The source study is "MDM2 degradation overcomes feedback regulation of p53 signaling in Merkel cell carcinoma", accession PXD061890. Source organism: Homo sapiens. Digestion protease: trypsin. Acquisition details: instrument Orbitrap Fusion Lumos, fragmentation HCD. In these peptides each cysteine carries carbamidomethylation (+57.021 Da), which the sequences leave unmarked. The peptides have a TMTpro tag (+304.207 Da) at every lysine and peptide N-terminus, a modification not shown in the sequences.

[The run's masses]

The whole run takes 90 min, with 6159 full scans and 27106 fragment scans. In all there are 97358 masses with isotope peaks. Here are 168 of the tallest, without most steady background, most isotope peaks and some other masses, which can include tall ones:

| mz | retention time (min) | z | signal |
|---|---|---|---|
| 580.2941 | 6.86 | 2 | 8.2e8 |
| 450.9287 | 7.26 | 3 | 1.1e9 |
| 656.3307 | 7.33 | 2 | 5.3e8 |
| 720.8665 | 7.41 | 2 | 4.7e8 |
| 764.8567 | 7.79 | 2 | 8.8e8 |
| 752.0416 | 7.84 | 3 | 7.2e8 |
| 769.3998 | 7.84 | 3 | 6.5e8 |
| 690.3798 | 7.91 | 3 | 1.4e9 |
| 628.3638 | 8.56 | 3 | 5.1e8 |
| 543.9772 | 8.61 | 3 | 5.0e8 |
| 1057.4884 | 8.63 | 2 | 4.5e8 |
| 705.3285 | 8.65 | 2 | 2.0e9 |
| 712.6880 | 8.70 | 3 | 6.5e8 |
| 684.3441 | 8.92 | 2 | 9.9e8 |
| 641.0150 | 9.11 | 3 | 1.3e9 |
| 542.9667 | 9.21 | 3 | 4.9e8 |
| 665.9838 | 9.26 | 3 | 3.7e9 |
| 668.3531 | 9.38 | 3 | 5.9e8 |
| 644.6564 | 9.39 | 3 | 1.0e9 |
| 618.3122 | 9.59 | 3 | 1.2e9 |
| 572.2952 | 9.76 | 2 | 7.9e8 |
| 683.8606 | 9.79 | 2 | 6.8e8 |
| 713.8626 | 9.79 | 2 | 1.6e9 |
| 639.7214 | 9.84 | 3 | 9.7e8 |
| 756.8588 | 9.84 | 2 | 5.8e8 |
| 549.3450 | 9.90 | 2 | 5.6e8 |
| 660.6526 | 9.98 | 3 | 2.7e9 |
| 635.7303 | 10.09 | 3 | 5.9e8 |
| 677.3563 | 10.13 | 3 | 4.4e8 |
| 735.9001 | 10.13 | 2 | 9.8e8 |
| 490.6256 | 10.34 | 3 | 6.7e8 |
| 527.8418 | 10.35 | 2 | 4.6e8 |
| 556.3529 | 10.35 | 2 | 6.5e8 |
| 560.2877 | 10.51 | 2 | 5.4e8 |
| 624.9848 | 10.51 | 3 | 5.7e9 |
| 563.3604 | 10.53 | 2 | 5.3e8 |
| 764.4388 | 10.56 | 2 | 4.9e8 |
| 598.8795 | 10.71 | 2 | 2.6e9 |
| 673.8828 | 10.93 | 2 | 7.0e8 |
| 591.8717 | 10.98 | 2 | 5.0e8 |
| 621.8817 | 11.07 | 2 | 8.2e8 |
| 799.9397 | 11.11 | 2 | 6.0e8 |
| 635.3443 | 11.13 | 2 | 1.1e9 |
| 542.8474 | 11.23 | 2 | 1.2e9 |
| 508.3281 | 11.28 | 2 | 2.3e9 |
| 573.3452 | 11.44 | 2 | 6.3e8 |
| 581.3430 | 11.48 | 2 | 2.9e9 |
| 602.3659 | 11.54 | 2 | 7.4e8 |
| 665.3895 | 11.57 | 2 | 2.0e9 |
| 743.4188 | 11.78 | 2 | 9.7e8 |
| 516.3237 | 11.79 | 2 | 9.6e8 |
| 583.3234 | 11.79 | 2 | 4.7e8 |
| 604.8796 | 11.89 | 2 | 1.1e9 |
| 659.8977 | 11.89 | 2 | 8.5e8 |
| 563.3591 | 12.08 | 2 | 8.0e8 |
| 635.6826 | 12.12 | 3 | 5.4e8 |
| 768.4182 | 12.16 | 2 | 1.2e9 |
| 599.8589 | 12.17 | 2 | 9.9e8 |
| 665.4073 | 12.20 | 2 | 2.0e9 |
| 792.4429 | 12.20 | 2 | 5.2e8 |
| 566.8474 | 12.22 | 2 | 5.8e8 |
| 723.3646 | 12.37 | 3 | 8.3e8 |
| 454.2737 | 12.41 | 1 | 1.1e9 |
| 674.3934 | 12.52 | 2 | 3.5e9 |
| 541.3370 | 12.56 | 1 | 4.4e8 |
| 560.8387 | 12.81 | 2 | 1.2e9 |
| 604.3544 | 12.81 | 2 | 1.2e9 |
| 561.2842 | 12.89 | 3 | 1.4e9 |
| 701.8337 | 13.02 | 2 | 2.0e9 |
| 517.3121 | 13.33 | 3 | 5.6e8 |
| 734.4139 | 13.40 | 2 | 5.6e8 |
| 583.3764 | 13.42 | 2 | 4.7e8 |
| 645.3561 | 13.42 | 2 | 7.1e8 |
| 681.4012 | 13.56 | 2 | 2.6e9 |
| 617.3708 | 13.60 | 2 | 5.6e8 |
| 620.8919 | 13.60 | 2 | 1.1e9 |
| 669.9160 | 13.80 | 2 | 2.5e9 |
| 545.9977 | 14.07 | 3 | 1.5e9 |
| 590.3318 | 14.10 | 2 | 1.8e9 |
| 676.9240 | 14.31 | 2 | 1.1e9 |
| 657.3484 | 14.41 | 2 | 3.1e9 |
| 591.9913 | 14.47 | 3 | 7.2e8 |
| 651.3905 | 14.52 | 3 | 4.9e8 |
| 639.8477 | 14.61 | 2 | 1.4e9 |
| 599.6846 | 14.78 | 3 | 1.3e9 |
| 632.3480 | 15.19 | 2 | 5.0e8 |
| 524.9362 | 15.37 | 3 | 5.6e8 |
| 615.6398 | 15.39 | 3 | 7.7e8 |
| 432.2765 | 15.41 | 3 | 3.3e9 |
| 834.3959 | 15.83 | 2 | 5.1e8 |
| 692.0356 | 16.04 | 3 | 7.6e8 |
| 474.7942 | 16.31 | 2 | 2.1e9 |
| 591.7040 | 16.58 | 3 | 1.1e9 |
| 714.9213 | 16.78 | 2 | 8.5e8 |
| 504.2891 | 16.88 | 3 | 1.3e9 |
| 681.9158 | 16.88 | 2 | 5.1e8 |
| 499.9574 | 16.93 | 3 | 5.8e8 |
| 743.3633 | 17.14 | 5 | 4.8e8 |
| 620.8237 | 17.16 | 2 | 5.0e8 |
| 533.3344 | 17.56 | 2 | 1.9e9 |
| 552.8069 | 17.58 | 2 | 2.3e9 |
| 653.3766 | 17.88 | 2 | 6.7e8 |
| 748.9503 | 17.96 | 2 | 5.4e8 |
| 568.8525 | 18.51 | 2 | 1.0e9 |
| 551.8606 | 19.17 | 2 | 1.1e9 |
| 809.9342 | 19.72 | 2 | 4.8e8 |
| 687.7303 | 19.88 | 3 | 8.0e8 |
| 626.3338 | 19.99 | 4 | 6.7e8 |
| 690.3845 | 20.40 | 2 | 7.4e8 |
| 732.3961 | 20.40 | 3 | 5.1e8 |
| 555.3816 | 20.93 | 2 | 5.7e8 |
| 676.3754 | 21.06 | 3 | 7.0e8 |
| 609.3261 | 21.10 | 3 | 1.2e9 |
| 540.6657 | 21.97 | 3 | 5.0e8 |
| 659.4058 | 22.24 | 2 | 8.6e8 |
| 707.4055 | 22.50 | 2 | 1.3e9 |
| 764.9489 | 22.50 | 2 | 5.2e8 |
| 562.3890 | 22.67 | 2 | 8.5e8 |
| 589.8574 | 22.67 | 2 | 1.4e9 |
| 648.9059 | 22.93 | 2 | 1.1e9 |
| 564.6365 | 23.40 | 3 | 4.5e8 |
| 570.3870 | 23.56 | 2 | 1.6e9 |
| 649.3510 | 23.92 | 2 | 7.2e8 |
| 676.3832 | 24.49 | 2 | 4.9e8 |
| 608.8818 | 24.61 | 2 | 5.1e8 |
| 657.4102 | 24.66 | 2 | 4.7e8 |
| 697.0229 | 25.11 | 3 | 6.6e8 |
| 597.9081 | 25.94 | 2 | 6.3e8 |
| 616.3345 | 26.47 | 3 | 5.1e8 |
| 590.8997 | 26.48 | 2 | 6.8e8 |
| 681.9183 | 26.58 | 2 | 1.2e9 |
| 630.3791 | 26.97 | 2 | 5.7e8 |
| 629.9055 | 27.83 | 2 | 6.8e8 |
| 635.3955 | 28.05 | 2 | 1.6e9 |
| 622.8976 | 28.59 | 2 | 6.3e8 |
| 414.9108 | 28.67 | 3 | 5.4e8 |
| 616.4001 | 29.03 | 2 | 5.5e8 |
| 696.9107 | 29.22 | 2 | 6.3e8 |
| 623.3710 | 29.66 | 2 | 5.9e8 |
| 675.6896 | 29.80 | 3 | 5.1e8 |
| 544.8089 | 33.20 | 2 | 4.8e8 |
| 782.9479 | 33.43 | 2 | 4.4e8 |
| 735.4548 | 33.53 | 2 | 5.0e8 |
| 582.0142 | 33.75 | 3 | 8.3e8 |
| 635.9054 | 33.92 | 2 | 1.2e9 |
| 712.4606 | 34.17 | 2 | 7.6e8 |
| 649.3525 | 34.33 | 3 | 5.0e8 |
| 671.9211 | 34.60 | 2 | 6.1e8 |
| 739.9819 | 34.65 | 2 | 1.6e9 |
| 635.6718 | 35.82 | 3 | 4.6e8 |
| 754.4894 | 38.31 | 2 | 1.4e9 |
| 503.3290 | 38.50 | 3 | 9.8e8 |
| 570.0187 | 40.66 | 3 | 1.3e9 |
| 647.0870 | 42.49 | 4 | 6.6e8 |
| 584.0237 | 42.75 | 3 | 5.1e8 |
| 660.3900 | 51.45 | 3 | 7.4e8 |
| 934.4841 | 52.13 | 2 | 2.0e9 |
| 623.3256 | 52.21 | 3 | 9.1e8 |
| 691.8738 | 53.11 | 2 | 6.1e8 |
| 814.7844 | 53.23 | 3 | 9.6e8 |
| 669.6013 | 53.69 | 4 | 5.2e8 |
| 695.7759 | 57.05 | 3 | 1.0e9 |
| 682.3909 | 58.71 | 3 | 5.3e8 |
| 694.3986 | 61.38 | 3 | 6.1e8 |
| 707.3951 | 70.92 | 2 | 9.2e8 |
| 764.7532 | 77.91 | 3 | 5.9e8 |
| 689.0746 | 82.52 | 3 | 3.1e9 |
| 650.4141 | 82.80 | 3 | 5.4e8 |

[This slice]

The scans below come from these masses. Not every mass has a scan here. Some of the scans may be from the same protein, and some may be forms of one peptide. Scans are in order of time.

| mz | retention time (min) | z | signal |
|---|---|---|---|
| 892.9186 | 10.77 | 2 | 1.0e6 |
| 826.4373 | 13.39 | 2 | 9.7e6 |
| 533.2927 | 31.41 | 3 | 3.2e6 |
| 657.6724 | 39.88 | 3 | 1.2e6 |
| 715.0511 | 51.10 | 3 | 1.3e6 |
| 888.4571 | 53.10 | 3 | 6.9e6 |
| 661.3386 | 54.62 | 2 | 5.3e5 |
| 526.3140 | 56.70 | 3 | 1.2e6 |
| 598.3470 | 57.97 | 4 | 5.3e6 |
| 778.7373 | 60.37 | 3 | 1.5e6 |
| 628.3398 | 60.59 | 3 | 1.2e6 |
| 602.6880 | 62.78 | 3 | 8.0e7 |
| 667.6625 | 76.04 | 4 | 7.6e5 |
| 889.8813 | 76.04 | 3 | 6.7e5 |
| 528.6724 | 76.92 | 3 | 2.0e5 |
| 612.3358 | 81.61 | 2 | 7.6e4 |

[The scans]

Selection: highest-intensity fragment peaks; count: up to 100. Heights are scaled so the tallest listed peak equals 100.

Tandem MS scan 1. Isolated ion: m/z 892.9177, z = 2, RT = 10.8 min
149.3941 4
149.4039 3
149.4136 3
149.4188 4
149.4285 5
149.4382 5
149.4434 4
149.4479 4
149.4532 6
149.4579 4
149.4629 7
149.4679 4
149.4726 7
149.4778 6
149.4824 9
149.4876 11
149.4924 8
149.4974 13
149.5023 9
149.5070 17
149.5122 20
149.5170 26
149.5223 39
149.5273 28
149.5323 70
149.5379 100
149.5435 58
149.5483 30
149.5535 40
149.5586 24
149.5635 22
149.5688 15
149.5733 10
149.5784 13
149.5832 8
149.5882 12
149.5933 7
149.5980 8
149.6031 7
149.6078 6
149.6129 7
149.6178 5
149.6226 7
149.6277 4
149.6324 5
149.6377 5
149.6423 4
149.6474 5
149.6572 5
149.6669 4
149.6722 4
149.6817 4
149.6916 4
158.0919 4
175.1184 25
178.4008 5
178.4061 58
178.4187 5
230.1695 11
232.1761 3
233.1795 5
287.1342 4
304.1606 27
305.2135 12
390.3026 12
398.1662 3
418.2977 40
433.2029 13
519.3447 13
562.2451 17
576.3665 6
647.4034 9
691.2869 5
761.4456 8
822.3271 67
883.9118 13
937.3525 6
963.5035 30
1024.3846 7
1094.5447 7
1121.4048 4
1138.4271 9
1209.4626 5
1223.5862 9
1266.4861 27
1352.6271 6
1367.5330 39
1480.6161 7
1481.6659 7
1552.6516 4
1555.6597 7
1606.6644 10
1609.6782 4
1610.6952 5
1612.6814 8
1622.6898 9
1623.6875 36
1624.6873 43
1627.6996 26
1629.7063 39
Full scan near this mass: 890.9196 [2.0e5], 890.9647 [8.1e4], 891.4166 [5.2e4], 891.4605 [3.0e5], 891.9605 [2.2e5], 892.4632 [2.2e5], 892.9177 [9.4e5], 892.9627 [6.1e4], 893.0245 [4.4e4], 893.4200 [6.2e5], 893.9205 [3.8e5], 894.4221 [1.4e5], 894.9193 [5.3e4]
Matches: {"LTGANSDMEEEER": 0.99}
From: Retinoblastoma-like protein 2 (RBL2, Q08999)
Ions assigned: y1 (175.1184), y2 (304.1606), y3 (433.2029), y4 (562.2451), y5 (691.2869), y6 (822.3271), y7 (937.3525), y8 (1024.3846), y9 (1138.4271), y10 (1209.4626), y11 (1266.4861), y12 (1367.5330), b1 (418.2977), b2 (519.3447), b3 (576.3665), b4 (647.4034), b5 (761.4456), b7 (963.5035), b8 (1094.5447), b9 (1223.5862), b10 (1352.6271), b11 (1481.6659), y1-NH3 (158.0919), y2-NH3 (287.1342), y9-NH3 (1121.4048), a1 (390.3026), parent-H2O^2 (883.9118), tag ion (305.2135)

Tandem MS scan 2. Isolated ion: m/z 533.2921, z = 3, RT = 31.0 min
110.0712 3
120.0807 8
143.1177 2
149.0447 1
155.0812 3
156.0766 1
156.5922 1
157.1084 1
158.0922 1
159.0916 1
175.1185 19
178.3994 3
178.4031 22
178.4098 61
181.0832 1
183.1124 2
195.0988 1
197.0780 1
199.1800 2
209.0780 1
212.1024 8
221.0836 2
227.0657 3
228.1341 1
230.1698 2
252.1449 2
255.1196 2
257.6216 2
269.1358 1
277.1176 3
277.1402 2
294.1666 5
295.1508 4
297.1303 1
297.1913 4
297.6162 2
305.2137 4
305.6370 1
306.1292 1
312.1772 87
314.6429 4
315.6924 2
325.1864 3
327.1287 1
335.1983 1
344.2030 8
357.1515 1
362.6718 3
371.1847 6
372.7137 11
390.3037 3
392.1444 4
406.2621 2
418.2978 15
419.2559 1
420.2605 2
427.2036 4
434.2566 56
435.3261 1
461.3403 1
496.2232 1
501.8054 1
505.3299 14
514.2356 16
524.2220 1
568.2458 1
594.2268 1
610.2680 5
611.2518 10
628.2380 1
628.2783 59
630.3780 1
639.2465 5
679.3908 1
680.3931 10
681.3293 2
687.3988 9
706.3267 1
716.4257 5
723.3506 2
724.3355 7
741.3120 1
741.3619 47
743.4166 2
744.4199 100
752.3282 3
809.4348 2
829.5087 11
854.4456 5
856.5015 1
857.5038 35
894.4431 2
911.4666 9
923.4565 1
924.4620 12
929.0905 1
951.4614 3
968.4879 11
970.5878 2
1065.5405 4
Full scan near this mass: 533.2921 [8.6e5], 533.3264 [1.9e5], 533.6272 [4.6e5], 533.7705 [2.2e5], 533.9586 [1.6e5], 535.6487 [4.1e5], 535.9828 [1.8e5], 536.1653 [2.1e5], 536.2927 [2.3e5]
Matches: {"LDPGGLLNSDHR": 0.99}
From: Microtubule-actin cross-linking factor 1, isoforms 6/7 (MACF1, O94854)
Ions assigned: y1 (175.1185), y2 (312.1772), y2^2 (156.5922), y3 (427.2036), y4 (514.2356), y4^2 (257.6216), y5 (628.2783), y5^2 (314.6429), y6 (741.3619), y6^2 (371.1847), y7 (854.4456), y8 (911.4666), y9 (968.4879), y10 (1065.5405), b1 (418.2978), b3 (630.3780), b4 (687.3988), b5 (744.4199), b6 (857.5038), b7 (970.5878), y1-H2O (157.1084), y1-NH3 (158.0922), y2-H2O (294.1666), y2-NH3 (295.1508), y4-H2O (496.2232), y5-H2O (610.2680), y5-NH3 (611.2518), y5-H2O^2 (305.6370), y5-NH3^2 (306.1292), y6-H2O (723.3506), y6-NH3 (724.3355), y6-NH3^2 (362.6718), y8-NH3 (894.4431), y9-NH3 (951.4614), a1 (390.3037), a2 (505.3299), a5 (716.4257), a6 (829.5087), int(PG) (155.0812), int(PGG) (212.1024), int(LN) (228.1341), int(PGGL) (325.1864), int(DPGG) (327.1287), H immonium (110.0712), tag ion (305.2137)

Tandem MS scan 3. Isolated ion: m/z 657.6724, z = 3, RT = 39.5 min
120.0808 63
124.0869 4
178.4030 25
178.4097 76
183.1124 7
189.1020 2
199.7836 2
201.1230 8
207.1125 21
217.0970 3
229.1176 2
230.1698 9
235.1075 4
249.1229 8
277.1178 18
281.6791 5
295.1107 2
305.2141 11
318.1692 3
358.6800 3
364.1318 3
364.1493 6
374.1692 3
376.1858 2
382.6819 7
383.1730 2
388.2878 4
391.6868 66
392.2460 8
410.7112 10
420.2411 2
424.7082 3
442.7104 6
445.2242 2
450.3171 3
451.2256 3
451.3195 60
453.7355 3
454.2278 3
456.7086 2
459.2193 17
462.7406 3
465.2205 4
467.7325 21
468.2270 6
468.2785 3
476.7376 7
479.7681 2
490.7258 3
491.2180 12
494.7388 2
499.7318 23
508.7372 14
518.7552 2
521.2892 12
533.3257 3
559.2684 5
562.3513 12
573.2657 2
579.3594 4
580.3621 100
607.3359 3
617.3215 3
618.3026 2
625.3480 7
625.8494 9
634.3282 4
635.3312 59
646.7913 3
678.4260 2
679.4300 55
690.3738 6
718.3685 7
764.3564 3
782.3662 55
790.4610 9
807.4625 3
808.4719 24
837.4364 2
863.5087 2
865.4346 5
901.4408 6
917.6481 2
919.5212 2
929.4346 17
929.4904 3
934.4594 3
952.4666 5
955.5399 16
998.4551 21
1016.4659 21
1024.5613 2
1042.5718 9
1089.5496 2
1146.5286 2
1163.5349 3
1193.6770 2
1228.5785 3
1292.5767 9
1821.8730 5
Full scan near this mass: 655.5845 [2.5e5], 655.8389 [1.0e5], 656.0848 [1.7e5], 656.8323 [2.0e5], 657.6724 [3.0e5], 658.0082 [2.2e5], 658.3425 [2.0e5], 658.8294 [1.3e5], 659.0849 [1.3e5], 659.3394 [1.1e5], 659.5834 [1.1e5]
Matches: {"SENM(ox)FSFEVEK": 0.99}
From: Threonine--tRNA ligase 1, cytoplasmic (TARS1, P26639)
Ions assigned: y1 (451.3195), y2 (580.3621), y3 (679.4300), y4 (808.4719), y5 (955.5399), y6 (1042.5718), b1 (392.2460), b2 (521.2892), b3 (635.3312), b4 (782.3662), b5 (929.4346), b6 (1016.4659), b7 (1163.5349), b8 (1292.5767), y2-H2O (562.3513), y2-H2O^2 (281.6791), y4-H2O (790.4610), y6-H2O (1024.5613), b3-H2O (617.3215), b3-NH3 (618.3026), b4-CH4SO (718.3685), b4-H2O (764.3564), b5-CH4SO (865.4346), b6-CH4SO (952.4666), b6-H2O (998.4551), b8-CH4SO (1228.5785), a3 (607.3359), a5 (901.4408), int(EV-CO) (201.1230), int(FS-CO) (207.1125), int(FS-H2O) (217.0970), int(EV) (229.1176), int(FS) (235.1075), int(FE-CO) (249.1229), int(FE) (277.1178), int(M(ox)F) (295.1107), int(SFE) (364.1493), int(FEV) (376.1858), F immonium (120.0808), tag ion (305.2141)

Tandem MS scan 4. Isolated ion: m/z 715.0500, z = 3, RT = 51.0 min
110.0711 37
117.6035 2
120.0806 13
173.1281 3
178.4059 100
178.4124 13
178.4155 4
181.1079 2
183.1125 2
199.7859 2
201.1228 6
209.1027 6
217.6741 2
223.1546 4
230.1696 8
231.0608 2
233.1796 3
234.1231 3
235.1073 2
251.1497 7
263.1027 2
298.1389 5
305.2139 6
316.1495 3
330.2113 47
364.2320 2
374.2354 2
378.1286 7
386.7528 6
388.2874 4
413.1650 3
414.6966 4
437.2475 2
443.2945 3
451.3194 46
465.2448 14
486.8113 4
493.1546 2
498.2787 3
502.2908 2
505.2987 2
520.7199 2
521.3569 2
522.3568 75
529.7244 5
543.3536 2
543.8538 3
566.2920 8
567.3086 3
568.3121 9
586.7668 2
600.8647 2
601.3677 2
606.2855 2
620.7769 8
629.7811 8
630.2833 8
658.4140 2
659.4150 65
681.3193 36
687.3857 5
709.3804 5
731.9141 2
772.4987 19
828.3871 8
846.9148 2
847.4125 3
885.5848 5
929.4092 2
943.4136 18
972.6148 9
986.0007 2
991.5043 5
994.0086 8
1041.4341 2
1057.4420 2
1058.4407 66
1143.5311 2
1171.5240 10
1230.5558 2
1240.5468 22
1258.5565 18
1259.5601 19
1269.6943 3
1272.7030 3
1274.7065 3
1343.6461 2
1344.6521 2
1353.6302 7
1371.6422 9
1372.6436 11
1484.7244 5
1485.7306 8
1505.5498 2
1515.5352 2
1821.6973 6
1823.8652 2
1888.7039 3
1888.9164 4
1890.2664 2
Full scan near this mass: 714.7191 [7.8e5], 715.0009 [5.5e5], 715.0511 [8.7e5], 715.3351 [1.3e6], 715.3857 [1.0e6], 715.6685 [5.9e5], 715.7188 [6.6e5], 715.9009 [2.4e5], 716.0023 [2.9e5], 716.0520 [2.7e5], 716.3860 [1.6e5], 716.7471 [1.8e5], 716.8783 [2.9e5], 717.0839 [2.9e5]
Matches: {"CTDFDDISLLHAK": 0.99}
From: DNA mismatch repair protein Msh3 (MSH3, P20585)
Ions assigned: y1 (451.3194), y2 (522.3568), y3 (659.4150), y3^2 (330.2113), y4 (772.4987), y4^2 (386.7528), y5 (885.5848), y5^2 (443.2945), y6 (972.6148), y6^2 (486.8113), y7^2 (543.3536), y8^2 (600.8647), y10^2 (731.9141), b1 (465.2448), b2 (566.2920), b3 (681.3193), b4 (828.3871), b5 (943.4136), b6 (1058.4407), b7 (1171.5240), b8 (1258.5565), b9 (1371.6422), b10 (1484.7244), b12^2 (846.9148), b8-H2O (1240.5468), b9-H2O (1353.6302), a1 (437.2475), a7 (1143.5311), a8 (1230.5558), a9 (1343.6461), parent-NH3^3 (709.3804), int(IS-CO) (173.1281), int(HA-CO) (181.1079), int(IS-H2O) (183.1125), int(IS) (201.1228), int(HA) (209.1027), int(LH-CO) (223.1546), int(DD) (231.0608), int(DF-CO) (235.1073), int(LH) (251.1497), int(DF) (263.1027), int(DIS-H2O) (298.1389), int(DIS) (316.1495), int(LLH) (364.2320), int(DFD) (378.1286), int(DFDD) (493.1546), H immonium (110.0711), F immonium (120.0806), tag ion (305.2139), y7^2 13C (543.8538), y8^2 13C (601.3677), b12^2 13C (847.4125), b8 13C (1259.5601), a9 13C (1344.6521), b9 13C (1372.6436), b10 13C (1485.7306)

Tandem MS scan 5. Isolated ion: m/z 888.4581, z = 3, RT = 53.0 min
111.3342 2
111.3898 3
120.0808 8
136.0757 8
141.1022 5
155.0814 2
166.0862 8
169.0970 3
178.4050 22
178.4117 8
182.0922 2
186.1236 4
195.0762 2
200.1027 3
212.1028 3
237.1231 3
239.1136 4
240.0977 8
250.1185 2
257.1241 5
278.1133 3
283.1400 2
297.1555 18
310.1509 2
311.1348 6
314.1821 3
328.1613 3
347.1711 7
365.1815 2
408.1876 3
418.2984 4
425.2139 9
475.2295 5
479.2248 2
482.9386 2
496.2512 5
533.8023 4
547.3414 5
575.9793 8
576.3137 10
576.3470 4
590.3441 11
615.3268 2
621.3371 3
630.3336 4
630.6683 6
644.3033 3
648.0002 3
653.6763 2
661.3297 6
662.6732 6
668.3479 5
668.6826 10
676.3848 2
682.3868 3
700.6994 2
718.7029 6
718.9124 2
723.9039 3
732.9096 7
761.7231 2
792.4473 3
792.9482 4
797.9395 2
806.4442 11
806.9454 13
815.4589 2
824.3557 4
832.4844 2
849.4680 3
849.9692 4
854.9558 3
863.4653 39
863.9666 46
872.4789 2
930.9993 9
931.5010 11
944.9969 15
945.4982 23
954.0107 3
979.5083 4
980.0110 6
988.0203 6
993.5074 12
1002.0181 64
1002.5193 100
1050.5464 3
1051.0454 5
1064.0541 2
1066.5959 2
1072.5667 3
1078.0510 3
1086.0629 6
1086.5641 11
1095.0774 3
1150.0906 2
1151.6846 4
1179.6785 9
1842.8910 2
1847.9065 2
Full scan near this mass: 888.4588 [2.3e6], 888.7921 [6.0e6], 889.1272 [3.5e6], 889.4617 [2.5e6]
Matches: {"LEERPHLPSTFNYNPAQQAF": 0.99}
From: CCR4-NOT transcription complex subunit 2 (CNOT2, Q9NZN8)
Ions assigned: y1 (166.0862), y2 (237.1231), y3 (365.1815), y6 (661.3297), b1 (418.2984), b2 (547.3414), b3 (676.3848), b4 (832.4844), b6 (1066.5959), b6^2 (533.8023), b7 (1179.6785), b7^2 (590.3441), b9^2 (682.3868), b10^2 (732.9096), b11^2 (806.4442), b12^2 (863.4653), b13^2 (944.9969), b14^2 (1002.0181), b15^2 (1050.5464), b16^2 (1086.0629), b17^2 (1150.0906), y3-H2O (347.1711), y4-H2O (475.2295), y6-NH3 (644.3033), b4-NH3 (815.4589), b10-H2O^2 (723.9039), b12-NH3^2 (854.9558), b14-NH3^2 (993.5074), a7 (1151.6846), int(NPA) (283.1400), int(PAQ) (297.1555), int(AQQ) (328.1613), int(PAQQ) (425.2139), int(PAQQA) (496.2512), F immonium (120.0808), Y immonium (136.0757), b11^2 13C (806.9454), b12^2 13C (863.9666), b13^2 13C (945.4982), b14^2 13C (1002.5193), b15^2 13C (1051.0454), b16^2 13C (1086.5641)

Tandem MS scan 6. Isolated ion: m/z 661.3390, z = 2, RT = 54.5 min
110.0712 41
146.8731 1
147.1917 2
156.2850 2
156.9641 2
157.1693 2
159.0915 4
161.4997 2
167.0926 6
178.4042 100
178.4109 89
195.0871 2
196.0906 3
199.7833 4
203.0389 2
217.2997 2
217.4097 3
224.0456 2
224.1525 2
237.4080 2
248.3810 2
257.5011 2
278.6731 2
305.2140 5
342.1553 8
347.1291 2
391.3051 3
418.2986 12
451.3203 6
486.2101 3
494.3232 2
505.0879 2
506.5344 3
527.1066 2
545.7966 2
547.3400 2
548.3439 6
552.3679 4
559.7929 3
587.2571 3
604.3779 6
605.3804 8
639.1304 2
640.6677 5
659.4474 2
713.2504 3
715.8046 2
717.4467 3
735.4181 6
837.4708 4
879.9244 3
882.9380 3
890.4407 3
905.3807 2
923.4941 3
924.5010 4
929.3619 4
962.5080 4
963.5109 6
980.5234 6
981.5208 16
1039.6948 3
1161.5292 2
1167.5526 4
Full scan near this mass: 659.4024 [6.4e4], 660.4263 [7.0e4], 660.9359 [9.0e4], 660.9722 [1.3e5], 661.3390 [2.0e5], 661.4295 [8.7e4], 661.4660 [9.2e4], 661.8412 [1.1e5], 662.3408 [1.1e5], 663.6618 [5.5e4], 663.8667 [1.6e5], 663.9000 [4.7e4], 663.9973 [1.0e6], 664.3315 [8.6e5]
Matches: {"LWMTSGHW": 0.80, "anything else": 0.20}
From: Threonine--tRNA ligase 1, cytoplasmic (TARS1, P26639), if the peptide is right
Ions assigned: y2 (342.1553), y4 (486.2101), y5 (587.2571), b1 (418.2986), b2 (604.3779), b3 (735.4181), b5 (923.4941), b6 (980.5234), b6-H2O (962.5080), H immonium (110.0712), W immonium (159.0915), tag ion (305.2140)

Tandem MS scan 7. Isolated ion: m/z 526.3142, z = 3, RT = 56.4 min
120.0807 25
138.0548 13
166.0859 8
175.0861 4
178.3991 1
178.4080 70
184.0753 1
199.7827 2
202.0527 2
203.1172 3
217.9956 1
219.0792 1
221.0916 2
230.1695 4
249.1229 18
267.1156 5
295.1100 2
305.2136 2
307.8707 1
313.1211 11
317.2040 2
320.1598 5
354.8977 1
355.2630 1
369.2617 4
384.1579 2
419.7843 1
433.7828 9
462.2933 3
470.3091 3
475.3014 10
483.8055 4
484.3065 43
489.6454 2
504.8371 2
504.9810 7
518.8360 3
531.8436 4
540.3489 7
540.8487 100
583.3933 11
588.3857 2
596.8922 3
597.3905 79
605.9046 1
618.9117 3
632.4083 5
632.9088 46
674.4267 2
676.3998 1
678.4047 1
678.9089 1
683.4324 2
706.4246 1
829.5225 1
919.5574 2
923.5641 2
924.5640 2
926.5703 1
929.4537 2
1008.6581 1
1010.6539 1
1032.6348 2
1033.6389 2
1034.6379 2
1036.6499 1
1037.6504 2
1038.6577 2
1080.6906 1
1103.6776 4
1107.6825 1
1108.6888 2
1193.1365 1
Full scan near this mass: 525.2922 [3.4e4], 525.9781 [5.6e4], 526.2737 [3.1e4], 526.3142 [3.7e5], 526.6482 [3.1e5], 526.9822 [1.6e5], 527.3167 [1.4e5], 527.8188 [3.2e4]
Matches: {"KETLLAM(ox)F": 0.99}
From: Threonine--tRNA ligase 1, cytoplasmic (TARS1, P26639)
Ions assigned: y1 (166.0859), y2 (313.1211), y3 (384.1579), b1^2 (369.2617), b2^2 (433.7828), b3^2 (484.3065), b4 (1080.6906), b4^2 (540.8487), b5^2 (597.3905), b6^2 (632.9088), b7^2 (706.4246), y2-CH4SO (249.1229), y2-H2O (295.1100), y3-CH4SO (320.1598), b3-H2O^2 (475.3014), b4-H2O^2 (531.8436), b5-H2O^2 (588.3857), parent-CH4SO^3 (504.9810), int(AM(ox)) (219.0792), F immonium (120.0807), tag ion (305.2136)

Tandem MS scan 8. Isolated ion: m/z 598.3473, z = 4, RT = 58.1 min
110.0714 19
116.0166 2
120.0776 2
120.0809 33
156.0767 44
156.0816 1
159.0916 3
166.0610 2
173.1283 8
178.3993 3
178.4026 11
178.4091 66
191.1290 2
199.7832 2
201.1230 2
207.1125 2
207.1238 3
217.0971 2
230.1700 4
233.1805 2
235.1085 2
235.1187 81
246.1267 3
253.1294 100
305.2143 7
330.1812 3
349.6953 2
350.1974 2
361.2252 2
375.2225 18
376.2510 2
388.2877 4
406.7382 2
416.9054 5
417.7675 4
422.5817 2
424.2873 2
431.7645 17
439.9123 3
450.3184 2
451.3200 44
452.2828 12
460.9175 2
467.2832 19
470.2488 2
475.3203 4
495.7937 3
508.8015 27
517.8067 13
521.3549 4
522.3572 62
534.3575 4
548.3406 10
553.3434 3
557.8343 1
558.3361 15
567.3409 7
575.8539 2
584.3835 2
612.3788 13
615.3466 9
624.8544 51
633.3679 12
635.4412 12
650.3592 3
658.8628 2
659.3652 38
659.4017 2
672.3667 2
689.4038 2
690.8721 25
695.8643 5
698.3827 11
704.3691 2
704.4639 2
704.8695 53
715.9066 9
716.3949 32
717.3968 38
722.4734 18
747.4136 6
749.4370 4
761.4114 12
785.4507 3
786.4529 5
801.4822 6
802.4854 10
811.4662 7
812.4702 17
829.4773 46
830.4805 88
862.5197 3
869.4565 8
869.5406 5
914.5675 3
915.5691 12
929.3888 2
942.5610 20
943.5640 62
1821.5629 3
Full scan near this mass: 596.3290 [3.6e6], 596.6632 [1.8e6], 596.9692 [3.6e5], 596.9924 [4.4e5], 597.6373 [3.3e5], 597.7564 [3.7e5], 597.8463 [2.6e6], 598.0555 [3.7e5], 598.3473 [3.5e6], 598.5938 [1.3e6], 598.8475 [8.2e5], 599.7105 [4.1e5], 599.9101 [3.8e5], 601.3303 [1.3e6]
Matches: {"AVHHLATVDCIFSLAK": 0.90}
From: DNA mismatch repair protein Msh3 (MSH3, P20585)
Ions assigned: y1 (451.3200), y2 (522.3572), y3 (635.4412), y4 (722.4734), y5 (869.5406), y15^3 (672.3667), b1 (376.2510), b2 (475.3203), b3 (612.3788), b4 (749.4370), b4^2 (375.2225), b5 (862.5197), b5^2 (431.7645), b6^2 (467.2832), b7^2 (517.8067), b8^2 (567.3409), b9^2 (624.8544), b9^3 (416.9054), b10^2 (704.8695), b10^3 (470.2488), b11^2 (761.4114), y4-H2O (704.4639), b7-H2O^2 (508.8015), b8-H2O^2 (558.3361), b10-H2O^2 (695.8643), b13-H2O^2 (869.4565), a3 (584.3835), H immonium (110.0714), F immonium (120.0809), tag ion (305.2143)

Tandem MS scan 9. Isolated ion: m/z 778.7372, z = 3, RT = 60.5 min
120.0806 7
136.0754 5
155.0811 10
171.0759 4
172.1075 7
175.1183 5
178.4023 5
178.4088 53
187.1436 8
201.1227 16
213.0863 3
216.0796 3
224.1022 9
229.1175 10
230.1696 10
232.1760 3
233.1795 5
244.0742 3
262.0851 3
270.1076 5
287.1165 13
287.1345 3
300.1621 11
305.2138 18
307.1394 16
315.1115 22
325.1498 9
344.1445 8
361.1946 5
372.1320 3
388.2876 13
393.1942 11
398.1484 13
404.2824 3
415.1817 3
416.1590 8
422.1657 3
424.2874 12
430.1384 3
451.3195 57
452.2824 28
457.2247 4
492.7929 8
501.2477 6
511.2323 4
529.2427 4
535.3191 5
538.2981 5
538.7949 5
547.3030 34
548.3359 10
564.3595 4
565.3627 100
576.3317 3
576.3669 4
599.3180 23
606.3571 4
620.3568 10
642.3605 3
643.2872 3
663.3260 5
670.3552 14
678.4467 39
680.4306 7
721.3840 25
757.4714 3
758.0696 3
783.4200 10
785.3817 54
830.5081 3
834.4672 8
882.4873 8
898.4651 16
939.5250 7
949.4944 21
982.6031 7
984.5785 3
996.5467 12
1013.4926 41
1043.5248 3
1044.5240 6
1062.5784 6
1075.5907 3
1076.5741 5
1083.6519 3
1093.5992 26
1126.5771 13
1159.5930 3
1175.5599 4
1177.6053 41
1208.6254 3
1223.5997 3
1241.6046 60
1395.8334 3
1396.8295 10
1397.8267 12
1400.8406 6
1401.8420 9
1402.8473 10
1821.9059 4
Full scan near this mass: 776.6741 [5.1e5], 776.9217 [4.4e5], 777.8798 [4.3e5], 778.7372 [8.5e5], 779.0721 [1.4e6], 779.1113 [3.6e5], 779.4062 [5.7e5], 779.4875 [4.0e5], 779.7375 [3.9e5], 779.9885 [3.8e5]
Matches: {"FM(ox)ADIDLDPGCTLNK": 0.99}
From: Threonine--tRNA ligase 1, cytoplasmic (TARS1, P26639)
Ions assigned: y1 (451.3195), y2 (565.3627), y3 (678.4467), y5 (939.5250), y6 (996.5467), y7 (1093.5992), y7^2 (547.3030), y8 (1208.6254), b1 (452.2824), b2 (599.3180), b3 (670.3552), b4 (785.3817), b5 (898.4651), b6 (1013.4926), b7 (1126.5771), b8 (1241.6046), y2-NH3 (548.3359), y7-H2O (1075.5907), y7-NH3 (1076.5741), y7-H2O^2 (538.2981), y7-NH3^2 (538.7949), b2-CH4SO (535.3191), b3-CH4SO (606.3571), b4-CH4SO (721.3840), b5-CH4SO (834.4672), b6-CH4SO (949.4944), b7-CH4SO (1062.5784), b8-CH4SO (1177.6053), b8-H2O (1223.5997), a1 (424.2874), a3 (642.3605), int(PG) (155.0811), int(DI-CO) (201.1227), int(DP) (213.0863), int(DI) (229.1175), int(CT-H2O) (244.0742), int(CT) (262.0851), int(DPG) (270.1076), int(PGC) (315.1115), int(DID) (344.1445), int(ADID) (415.1817), int(PGCT) (416.1590), int(DPGC) (430.1384), int(PGCTL) (529.2427), int(PGCTLN) (643.2872), F immonium (120.0806), tag ion (305.2138)

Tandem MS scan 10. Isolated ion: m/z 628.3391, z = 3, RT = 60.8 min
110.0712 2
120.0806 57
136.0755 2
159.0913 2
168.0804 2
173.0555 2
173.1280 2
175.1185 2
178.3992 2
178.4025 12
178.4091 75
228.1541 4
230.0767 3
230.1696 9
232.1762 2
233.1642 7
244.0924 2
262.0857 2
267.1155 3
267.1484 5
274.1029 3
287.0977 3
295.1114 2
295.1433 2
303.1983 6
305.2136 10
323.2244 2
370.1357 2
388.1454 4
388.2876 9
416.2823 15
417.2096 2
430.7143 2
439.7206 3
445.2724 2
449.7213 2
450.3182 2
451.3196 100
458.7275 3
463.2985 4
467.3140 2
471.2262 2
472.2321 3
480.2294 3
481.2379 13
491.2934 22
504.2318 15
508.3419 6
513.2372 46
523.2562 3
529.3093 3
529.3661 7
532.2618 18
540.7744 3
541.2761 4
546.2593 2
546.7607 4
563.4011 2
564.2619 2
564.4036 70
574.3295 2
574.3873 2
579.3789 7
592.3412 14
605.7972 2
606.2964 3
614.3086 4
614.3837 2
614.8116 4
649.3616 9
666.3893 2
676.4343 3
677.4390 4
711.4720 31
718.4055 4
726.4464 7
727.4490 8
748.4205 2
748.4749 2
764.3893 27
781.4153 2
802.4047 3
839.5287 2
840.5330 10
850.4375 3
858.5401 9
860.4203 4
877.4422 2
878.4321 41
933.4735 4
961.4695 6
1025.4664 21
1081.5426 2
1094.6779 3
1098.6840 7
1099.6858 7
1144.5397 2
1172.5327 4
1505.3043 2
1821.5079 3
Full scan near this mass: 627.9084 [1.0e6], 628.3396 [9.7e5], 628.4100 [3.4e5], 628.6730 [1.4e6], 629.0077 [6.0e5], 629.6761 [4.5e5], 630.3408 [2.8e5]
Matches: {"WTGDNM(ox)FFIK": 0.99}
From: Isoform 2 of Oxidation resistance protein 1 (OXR1, Q8N573-2) (or a close relative)
Ions assigned: y1 (451.3196), y2 (564.4036), y3 (711.4720), y4 (858.5401), b1 (491.2934), b2 (592.3412), b3 (649.3616), b4 (764.3893), b5 (878.4321), b6 (1025.4664), b7 (1172.5327), y4-H2O (840.5330), b2-H2O (574.3295), b5-H2O (860.4203), b6-CH4SO (961.4695), a1 (463.2985), a5 (850.4375), a7 (1144.5397), int(GD) (173.0555), int(DN) (230.0767), int(NM(ox)) (262.0857), int(M(ox)F-CO) (267.1155), int(FF-CO) (267.1484), int(TGD) (274.1029), int(GDN) (287.0977), int(M(ox)F) (295.1114), int(FF) (295.1433), int(TGDN) (388.1454), F immonium (120.0806), W immonium (159.0913), tag ion (305.2136)

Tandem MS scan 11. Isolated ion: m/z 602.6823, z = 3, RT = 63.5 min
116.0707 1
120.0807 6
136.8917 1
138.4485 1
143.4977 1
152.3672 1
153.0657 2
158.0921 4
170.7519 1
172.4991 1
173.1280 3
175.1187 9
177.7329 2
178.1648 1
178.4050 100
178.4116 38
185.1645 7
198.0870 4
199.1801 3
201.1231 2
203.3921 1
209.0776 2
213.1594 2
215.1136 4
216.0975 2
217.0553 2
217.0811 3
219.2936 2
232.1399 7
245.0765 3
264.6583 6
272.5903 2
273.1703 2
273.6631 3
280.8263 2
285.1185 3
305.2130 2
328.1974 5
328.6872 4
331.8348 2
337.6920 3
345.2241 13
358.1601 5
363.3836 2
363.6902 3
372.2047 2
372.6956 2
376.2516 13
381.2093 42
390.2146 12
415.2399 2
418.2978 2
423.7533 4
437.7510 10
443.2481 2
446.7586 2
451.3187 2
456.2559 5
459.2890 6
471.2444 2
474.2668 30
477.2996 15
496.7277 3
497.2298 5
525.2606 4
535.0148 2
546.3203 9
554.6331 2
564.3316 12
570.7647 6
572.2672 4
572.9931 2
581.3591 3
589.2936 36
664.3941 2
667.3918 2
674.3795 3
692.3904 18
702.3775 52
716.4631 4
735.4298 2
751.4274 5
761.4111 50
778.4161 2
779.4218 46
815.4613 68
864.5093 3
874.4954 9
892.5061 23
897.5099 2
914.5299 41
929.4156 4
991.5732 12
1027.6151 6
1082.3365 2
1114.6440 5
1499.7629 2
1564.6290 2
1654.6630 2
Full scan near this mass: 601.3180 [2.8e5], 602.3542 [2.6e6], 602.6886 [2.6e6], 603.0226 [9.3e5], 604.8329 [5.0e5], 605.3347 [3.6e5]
Matches: {"ATSQSLVILDELGR": 0.99}
From: DNA mismatch repair protein Msh3 (MSH3, P20585)
Ions assigned: y1 (175.1187), y2 (232.1399), y3 (345.2241), y4 (474.2668), y5 (589.2936), y6 (702.3775), y7 (815.4613), y8 (914.5299), y9 (1027.6151), y10 (1114.6440), b1 (376.2516), b2 (477.2996), b3 (564.3316), b4 (692.3904), b5 (779.4218), b6 (892.5061), b7 (991.5732), y1-NH3 (158.0921), y2-NH3 (215.1136), y3-NH3 (328.1974), y4-H2O (456.2559), y5-NH3 (572.2672), y8-NH3 (897.5099), b2-H2O (459.2890), b3-H2O (546.3203), b4-H2O (674.3795), b5-H2O (761.4111), b6-H2O (874.4954), a4 (664.3941), a5 (751.4274), a6 (864.5093), int(SL-CO) (173.1280), int(LV-CO) (185.1645), int(SQ-H2O) (198.0870), int(SL) (201.1231), int(LV) (213.1594), int(SQ) (216.0975), int(DE-CO) (217.0811), int(DE) (245.0765), int(LDE) (358.1601), int(ILDE) (471.2444), tag ion (305.2130)

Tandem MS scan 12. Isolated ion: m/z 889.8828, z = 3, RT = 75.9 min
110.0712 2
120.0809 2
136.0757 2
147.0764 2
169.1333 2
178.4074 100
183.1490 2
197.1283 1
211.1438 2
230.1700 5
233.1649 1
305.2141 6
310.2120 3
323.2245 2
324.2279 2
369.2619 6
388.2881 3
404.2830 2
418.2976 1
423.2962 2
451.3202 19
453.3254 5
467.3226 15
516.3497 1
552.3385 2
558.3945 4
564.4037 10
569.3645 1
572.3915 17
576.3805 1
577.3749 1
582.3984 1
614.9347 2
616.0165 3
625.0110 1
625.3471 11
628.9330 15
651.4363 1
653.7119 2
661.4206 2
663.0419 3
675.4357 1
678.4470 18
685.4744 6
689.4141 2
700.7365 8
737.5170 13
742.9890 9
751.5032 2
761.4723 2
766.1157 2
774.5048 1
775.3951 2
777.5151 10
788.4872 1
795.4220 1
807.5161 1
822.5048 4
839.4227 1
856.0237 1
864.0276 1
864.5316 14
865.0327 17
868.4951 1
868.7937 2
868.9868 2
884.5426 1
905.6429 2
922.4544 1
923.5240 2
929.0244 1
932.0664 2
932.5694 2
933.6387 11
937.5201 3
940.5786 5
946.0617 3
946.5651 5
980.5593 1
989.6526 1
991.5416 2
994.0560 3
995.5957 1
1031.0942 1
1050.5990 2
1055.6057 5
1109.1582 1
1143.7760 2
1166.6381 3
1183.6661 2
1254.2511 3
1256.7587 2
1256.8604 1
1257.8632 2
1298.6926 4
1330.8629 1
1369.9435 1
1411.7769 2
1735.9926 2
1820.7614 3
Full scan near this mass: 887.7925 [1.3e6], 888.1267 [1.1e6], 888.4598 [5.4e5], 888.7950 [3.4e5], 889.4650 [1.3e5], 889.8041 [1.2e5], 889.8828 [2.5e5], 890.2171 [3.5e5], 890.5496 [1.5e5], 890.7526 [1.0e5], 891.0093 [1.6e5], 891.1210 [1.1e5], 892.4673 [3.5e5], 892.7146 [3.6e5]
Matches: {"KPVPLLLDQDYVNLK": 0.99}
From: Cyclin-L2 (CCNL2, Q96S94)
Ions assigned: y1 (451.3202), y2 (564.4037), y3 (678.4470), y4 (777.5151), y5 (940.5786), y6 (1055.6057), y7 (1183.6661), y8 (1298.6926), y9 (1411.7769), b1 (737.5170), b1^2 (369.2619), b3 (933.6387), b3^2 (467.3226), b5 (1143.7760), b5^2 (572.3915), b6 (1256.8604), b6^2 (628.9330), b7 (1369.9435), b7^2 (685.4744), b8^2 (742.9890), b10^2 (864.5316), b11^2 (946.0617), b12^2 (995.5957), b14^2 (1109.1582), y3-NH3 (661.4206), y7-NH3 (1166.6381), b10-NH3^2 (856.0237), a3 (905.6429), int(PV-CO) (169.1333), int(PL-CO) (183.1490), int(PV) (197.1283), int(PL) (211.1438), int(VPL) (310.2120), int(PLL) (324.2279), int(VPLL) (423.2962), int(PLLLD) (552.3385), Y immonium (136.0757), tag ion (305.2141), b10^2 13C (865.0327), b11^2 13C (946.5651), b6 13C (1257.8632)

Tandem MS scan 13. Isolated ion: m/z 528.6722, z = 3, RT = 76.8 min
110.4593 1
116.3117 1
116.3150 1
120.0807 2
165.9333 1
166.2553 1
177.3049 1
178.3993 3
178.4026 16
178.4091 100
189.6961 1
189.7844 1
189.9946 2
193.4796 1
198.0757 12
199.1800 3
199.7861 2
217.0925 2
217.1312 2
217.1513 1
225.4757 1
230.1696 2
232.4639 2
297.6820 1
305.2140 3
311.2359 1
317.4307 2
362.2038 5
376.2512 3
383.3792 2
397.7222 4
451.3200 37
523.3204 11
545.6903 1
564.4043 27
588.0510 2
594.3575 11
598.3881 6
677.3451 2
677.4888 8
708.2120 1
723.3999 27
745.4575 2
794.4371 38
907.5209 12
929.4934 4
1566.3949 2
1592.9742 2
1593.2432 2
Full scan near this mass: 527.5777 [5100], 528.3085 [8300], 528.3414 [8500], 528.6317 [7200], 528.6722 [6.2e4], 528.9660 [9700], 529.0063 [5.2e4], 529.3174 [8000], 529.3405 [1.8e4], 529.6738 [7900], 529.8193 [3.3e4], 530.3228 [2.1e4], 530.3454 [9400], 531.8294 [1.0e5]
Matches: {"AFAEALLLK": 0.99}
From: 15-hydroxyprostaglandin dehydrogenase [NAD(+)] (HPGD, P15428)
Ions assigned: y1 (451.3200), y2 (564.4043), y3 (677.4888), b1 (376.2512), b2 (523.3204), b3 (594.3575), b4 (723.3999), b5 (794.4371), b6 (907.5209), F immonium (120.0807), tag ion (305.2140)

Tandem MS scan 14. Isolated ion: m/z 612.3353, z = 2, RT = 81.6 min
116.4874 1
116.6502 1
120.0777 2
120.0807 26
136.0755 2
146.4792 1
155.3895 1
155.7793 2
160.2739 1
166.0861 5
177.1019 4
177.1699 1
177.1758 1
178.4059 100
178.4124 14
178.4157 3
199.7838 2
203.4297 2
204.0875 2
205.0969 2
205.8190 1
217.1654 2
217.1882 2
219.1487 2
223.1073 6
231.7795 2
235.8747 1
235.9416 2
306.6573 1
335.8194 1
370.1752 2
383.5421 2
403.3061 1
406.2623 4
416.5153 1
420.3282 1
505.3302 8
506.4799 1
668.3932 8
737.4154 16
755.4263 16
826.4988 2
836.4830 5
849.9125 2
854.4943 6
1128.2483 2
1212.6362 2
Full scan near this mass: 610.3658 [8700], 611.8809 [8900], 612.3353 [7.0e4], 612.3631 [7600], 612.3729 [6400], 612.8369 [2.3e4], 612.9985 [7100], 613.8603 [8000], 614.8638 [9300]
Matches: {"TVYSVFGF": 0.99}
From: Threonine--tRNA ligase 1, cytoplasmic (TARS1, P26639)
Ions assigned: y1 (166.0861), y2 (223.1073), y3 (370.1752), b1 (406.2623), b2 (505.3302), b3 (668.3932), b4 (755.4263), b5 (854.4943), y2-H2O (205.0969), b4-H2O (737.4154), b5-H2O (836.4830), a5 (826.4988), F immonium (120.0807), Y immonium (136.0755)

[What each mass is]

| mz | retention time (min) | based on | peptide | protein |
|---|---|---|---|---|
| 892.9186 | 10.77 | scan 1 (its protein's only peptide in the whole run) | LTGANSDMEEEER | RBL2 (rests on one peptide) |
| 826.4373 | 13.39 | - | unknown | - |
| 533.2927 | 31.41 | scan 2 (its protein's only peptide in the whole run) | LDPGGLLNSDHR | MACF1 (rests on one peptide) |
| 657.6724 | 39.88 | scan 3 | SENM(ox)FSFEVEK | TARS1 |
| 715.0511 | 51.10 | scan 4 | CTDFDDISLLHAK | MSH3 |
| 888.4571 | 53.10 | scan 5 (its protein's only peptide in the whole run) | LEERPHLPSTFNYNPAQQAF | CNOT2 (rests on one peptide) |
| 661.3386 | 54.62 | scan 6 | LWMTSGHW (uncertain) | TARS1, if the peptide is right |
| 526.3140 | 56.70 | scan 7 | KETLLAM(ox)F | TARS1 |
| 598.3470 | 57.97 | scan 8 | AVHHLATVDCIFSLAK | MSH3 |
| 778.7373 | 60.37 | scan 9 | FM(ox)ADIDLDPGCTLNK | TARS1 |
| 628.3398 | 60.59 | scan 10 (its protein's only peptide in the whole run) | WTGDNM(ox)FFIK | OXR1 (or a close relative) (rests on one peptide) |
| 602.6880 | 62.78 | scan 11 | ATSQSLVILDELGR | MSH3 |
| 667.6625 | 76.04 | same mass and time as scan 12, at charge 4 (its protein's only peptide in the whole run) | KPVPLLLDQDYVNLK | CCNL2 (rests on one peptide) |
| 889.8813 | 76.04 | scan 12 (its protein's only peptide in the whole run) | KPVPLLLDQDYVNLK | CCNL2 (rests on one peptide) |
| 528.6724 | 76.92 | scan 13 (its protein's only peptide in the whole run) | AFAEALLLK | HPGD (rests on one peptide) |
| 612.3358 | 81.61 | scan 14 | TVYSVFGF | TARS1 |

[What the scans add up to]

- Scans 3, 7, 9 and 14: 4 peptides of Threonine--tRNA ligase 1, cytoplasmic (TARS1, P26639). These scans cover residues 223-230, 393-403, 485-492 and 646-660 of its 723 residues. Scan 6 may belong here too.
- Scans 4, 8 and 11: 3 peptides of DNA mismatch repair protein Msh3 (MSH3, P20585). These scans cover residues 166-178, 824-839 and 966-979 of its 1137 residues.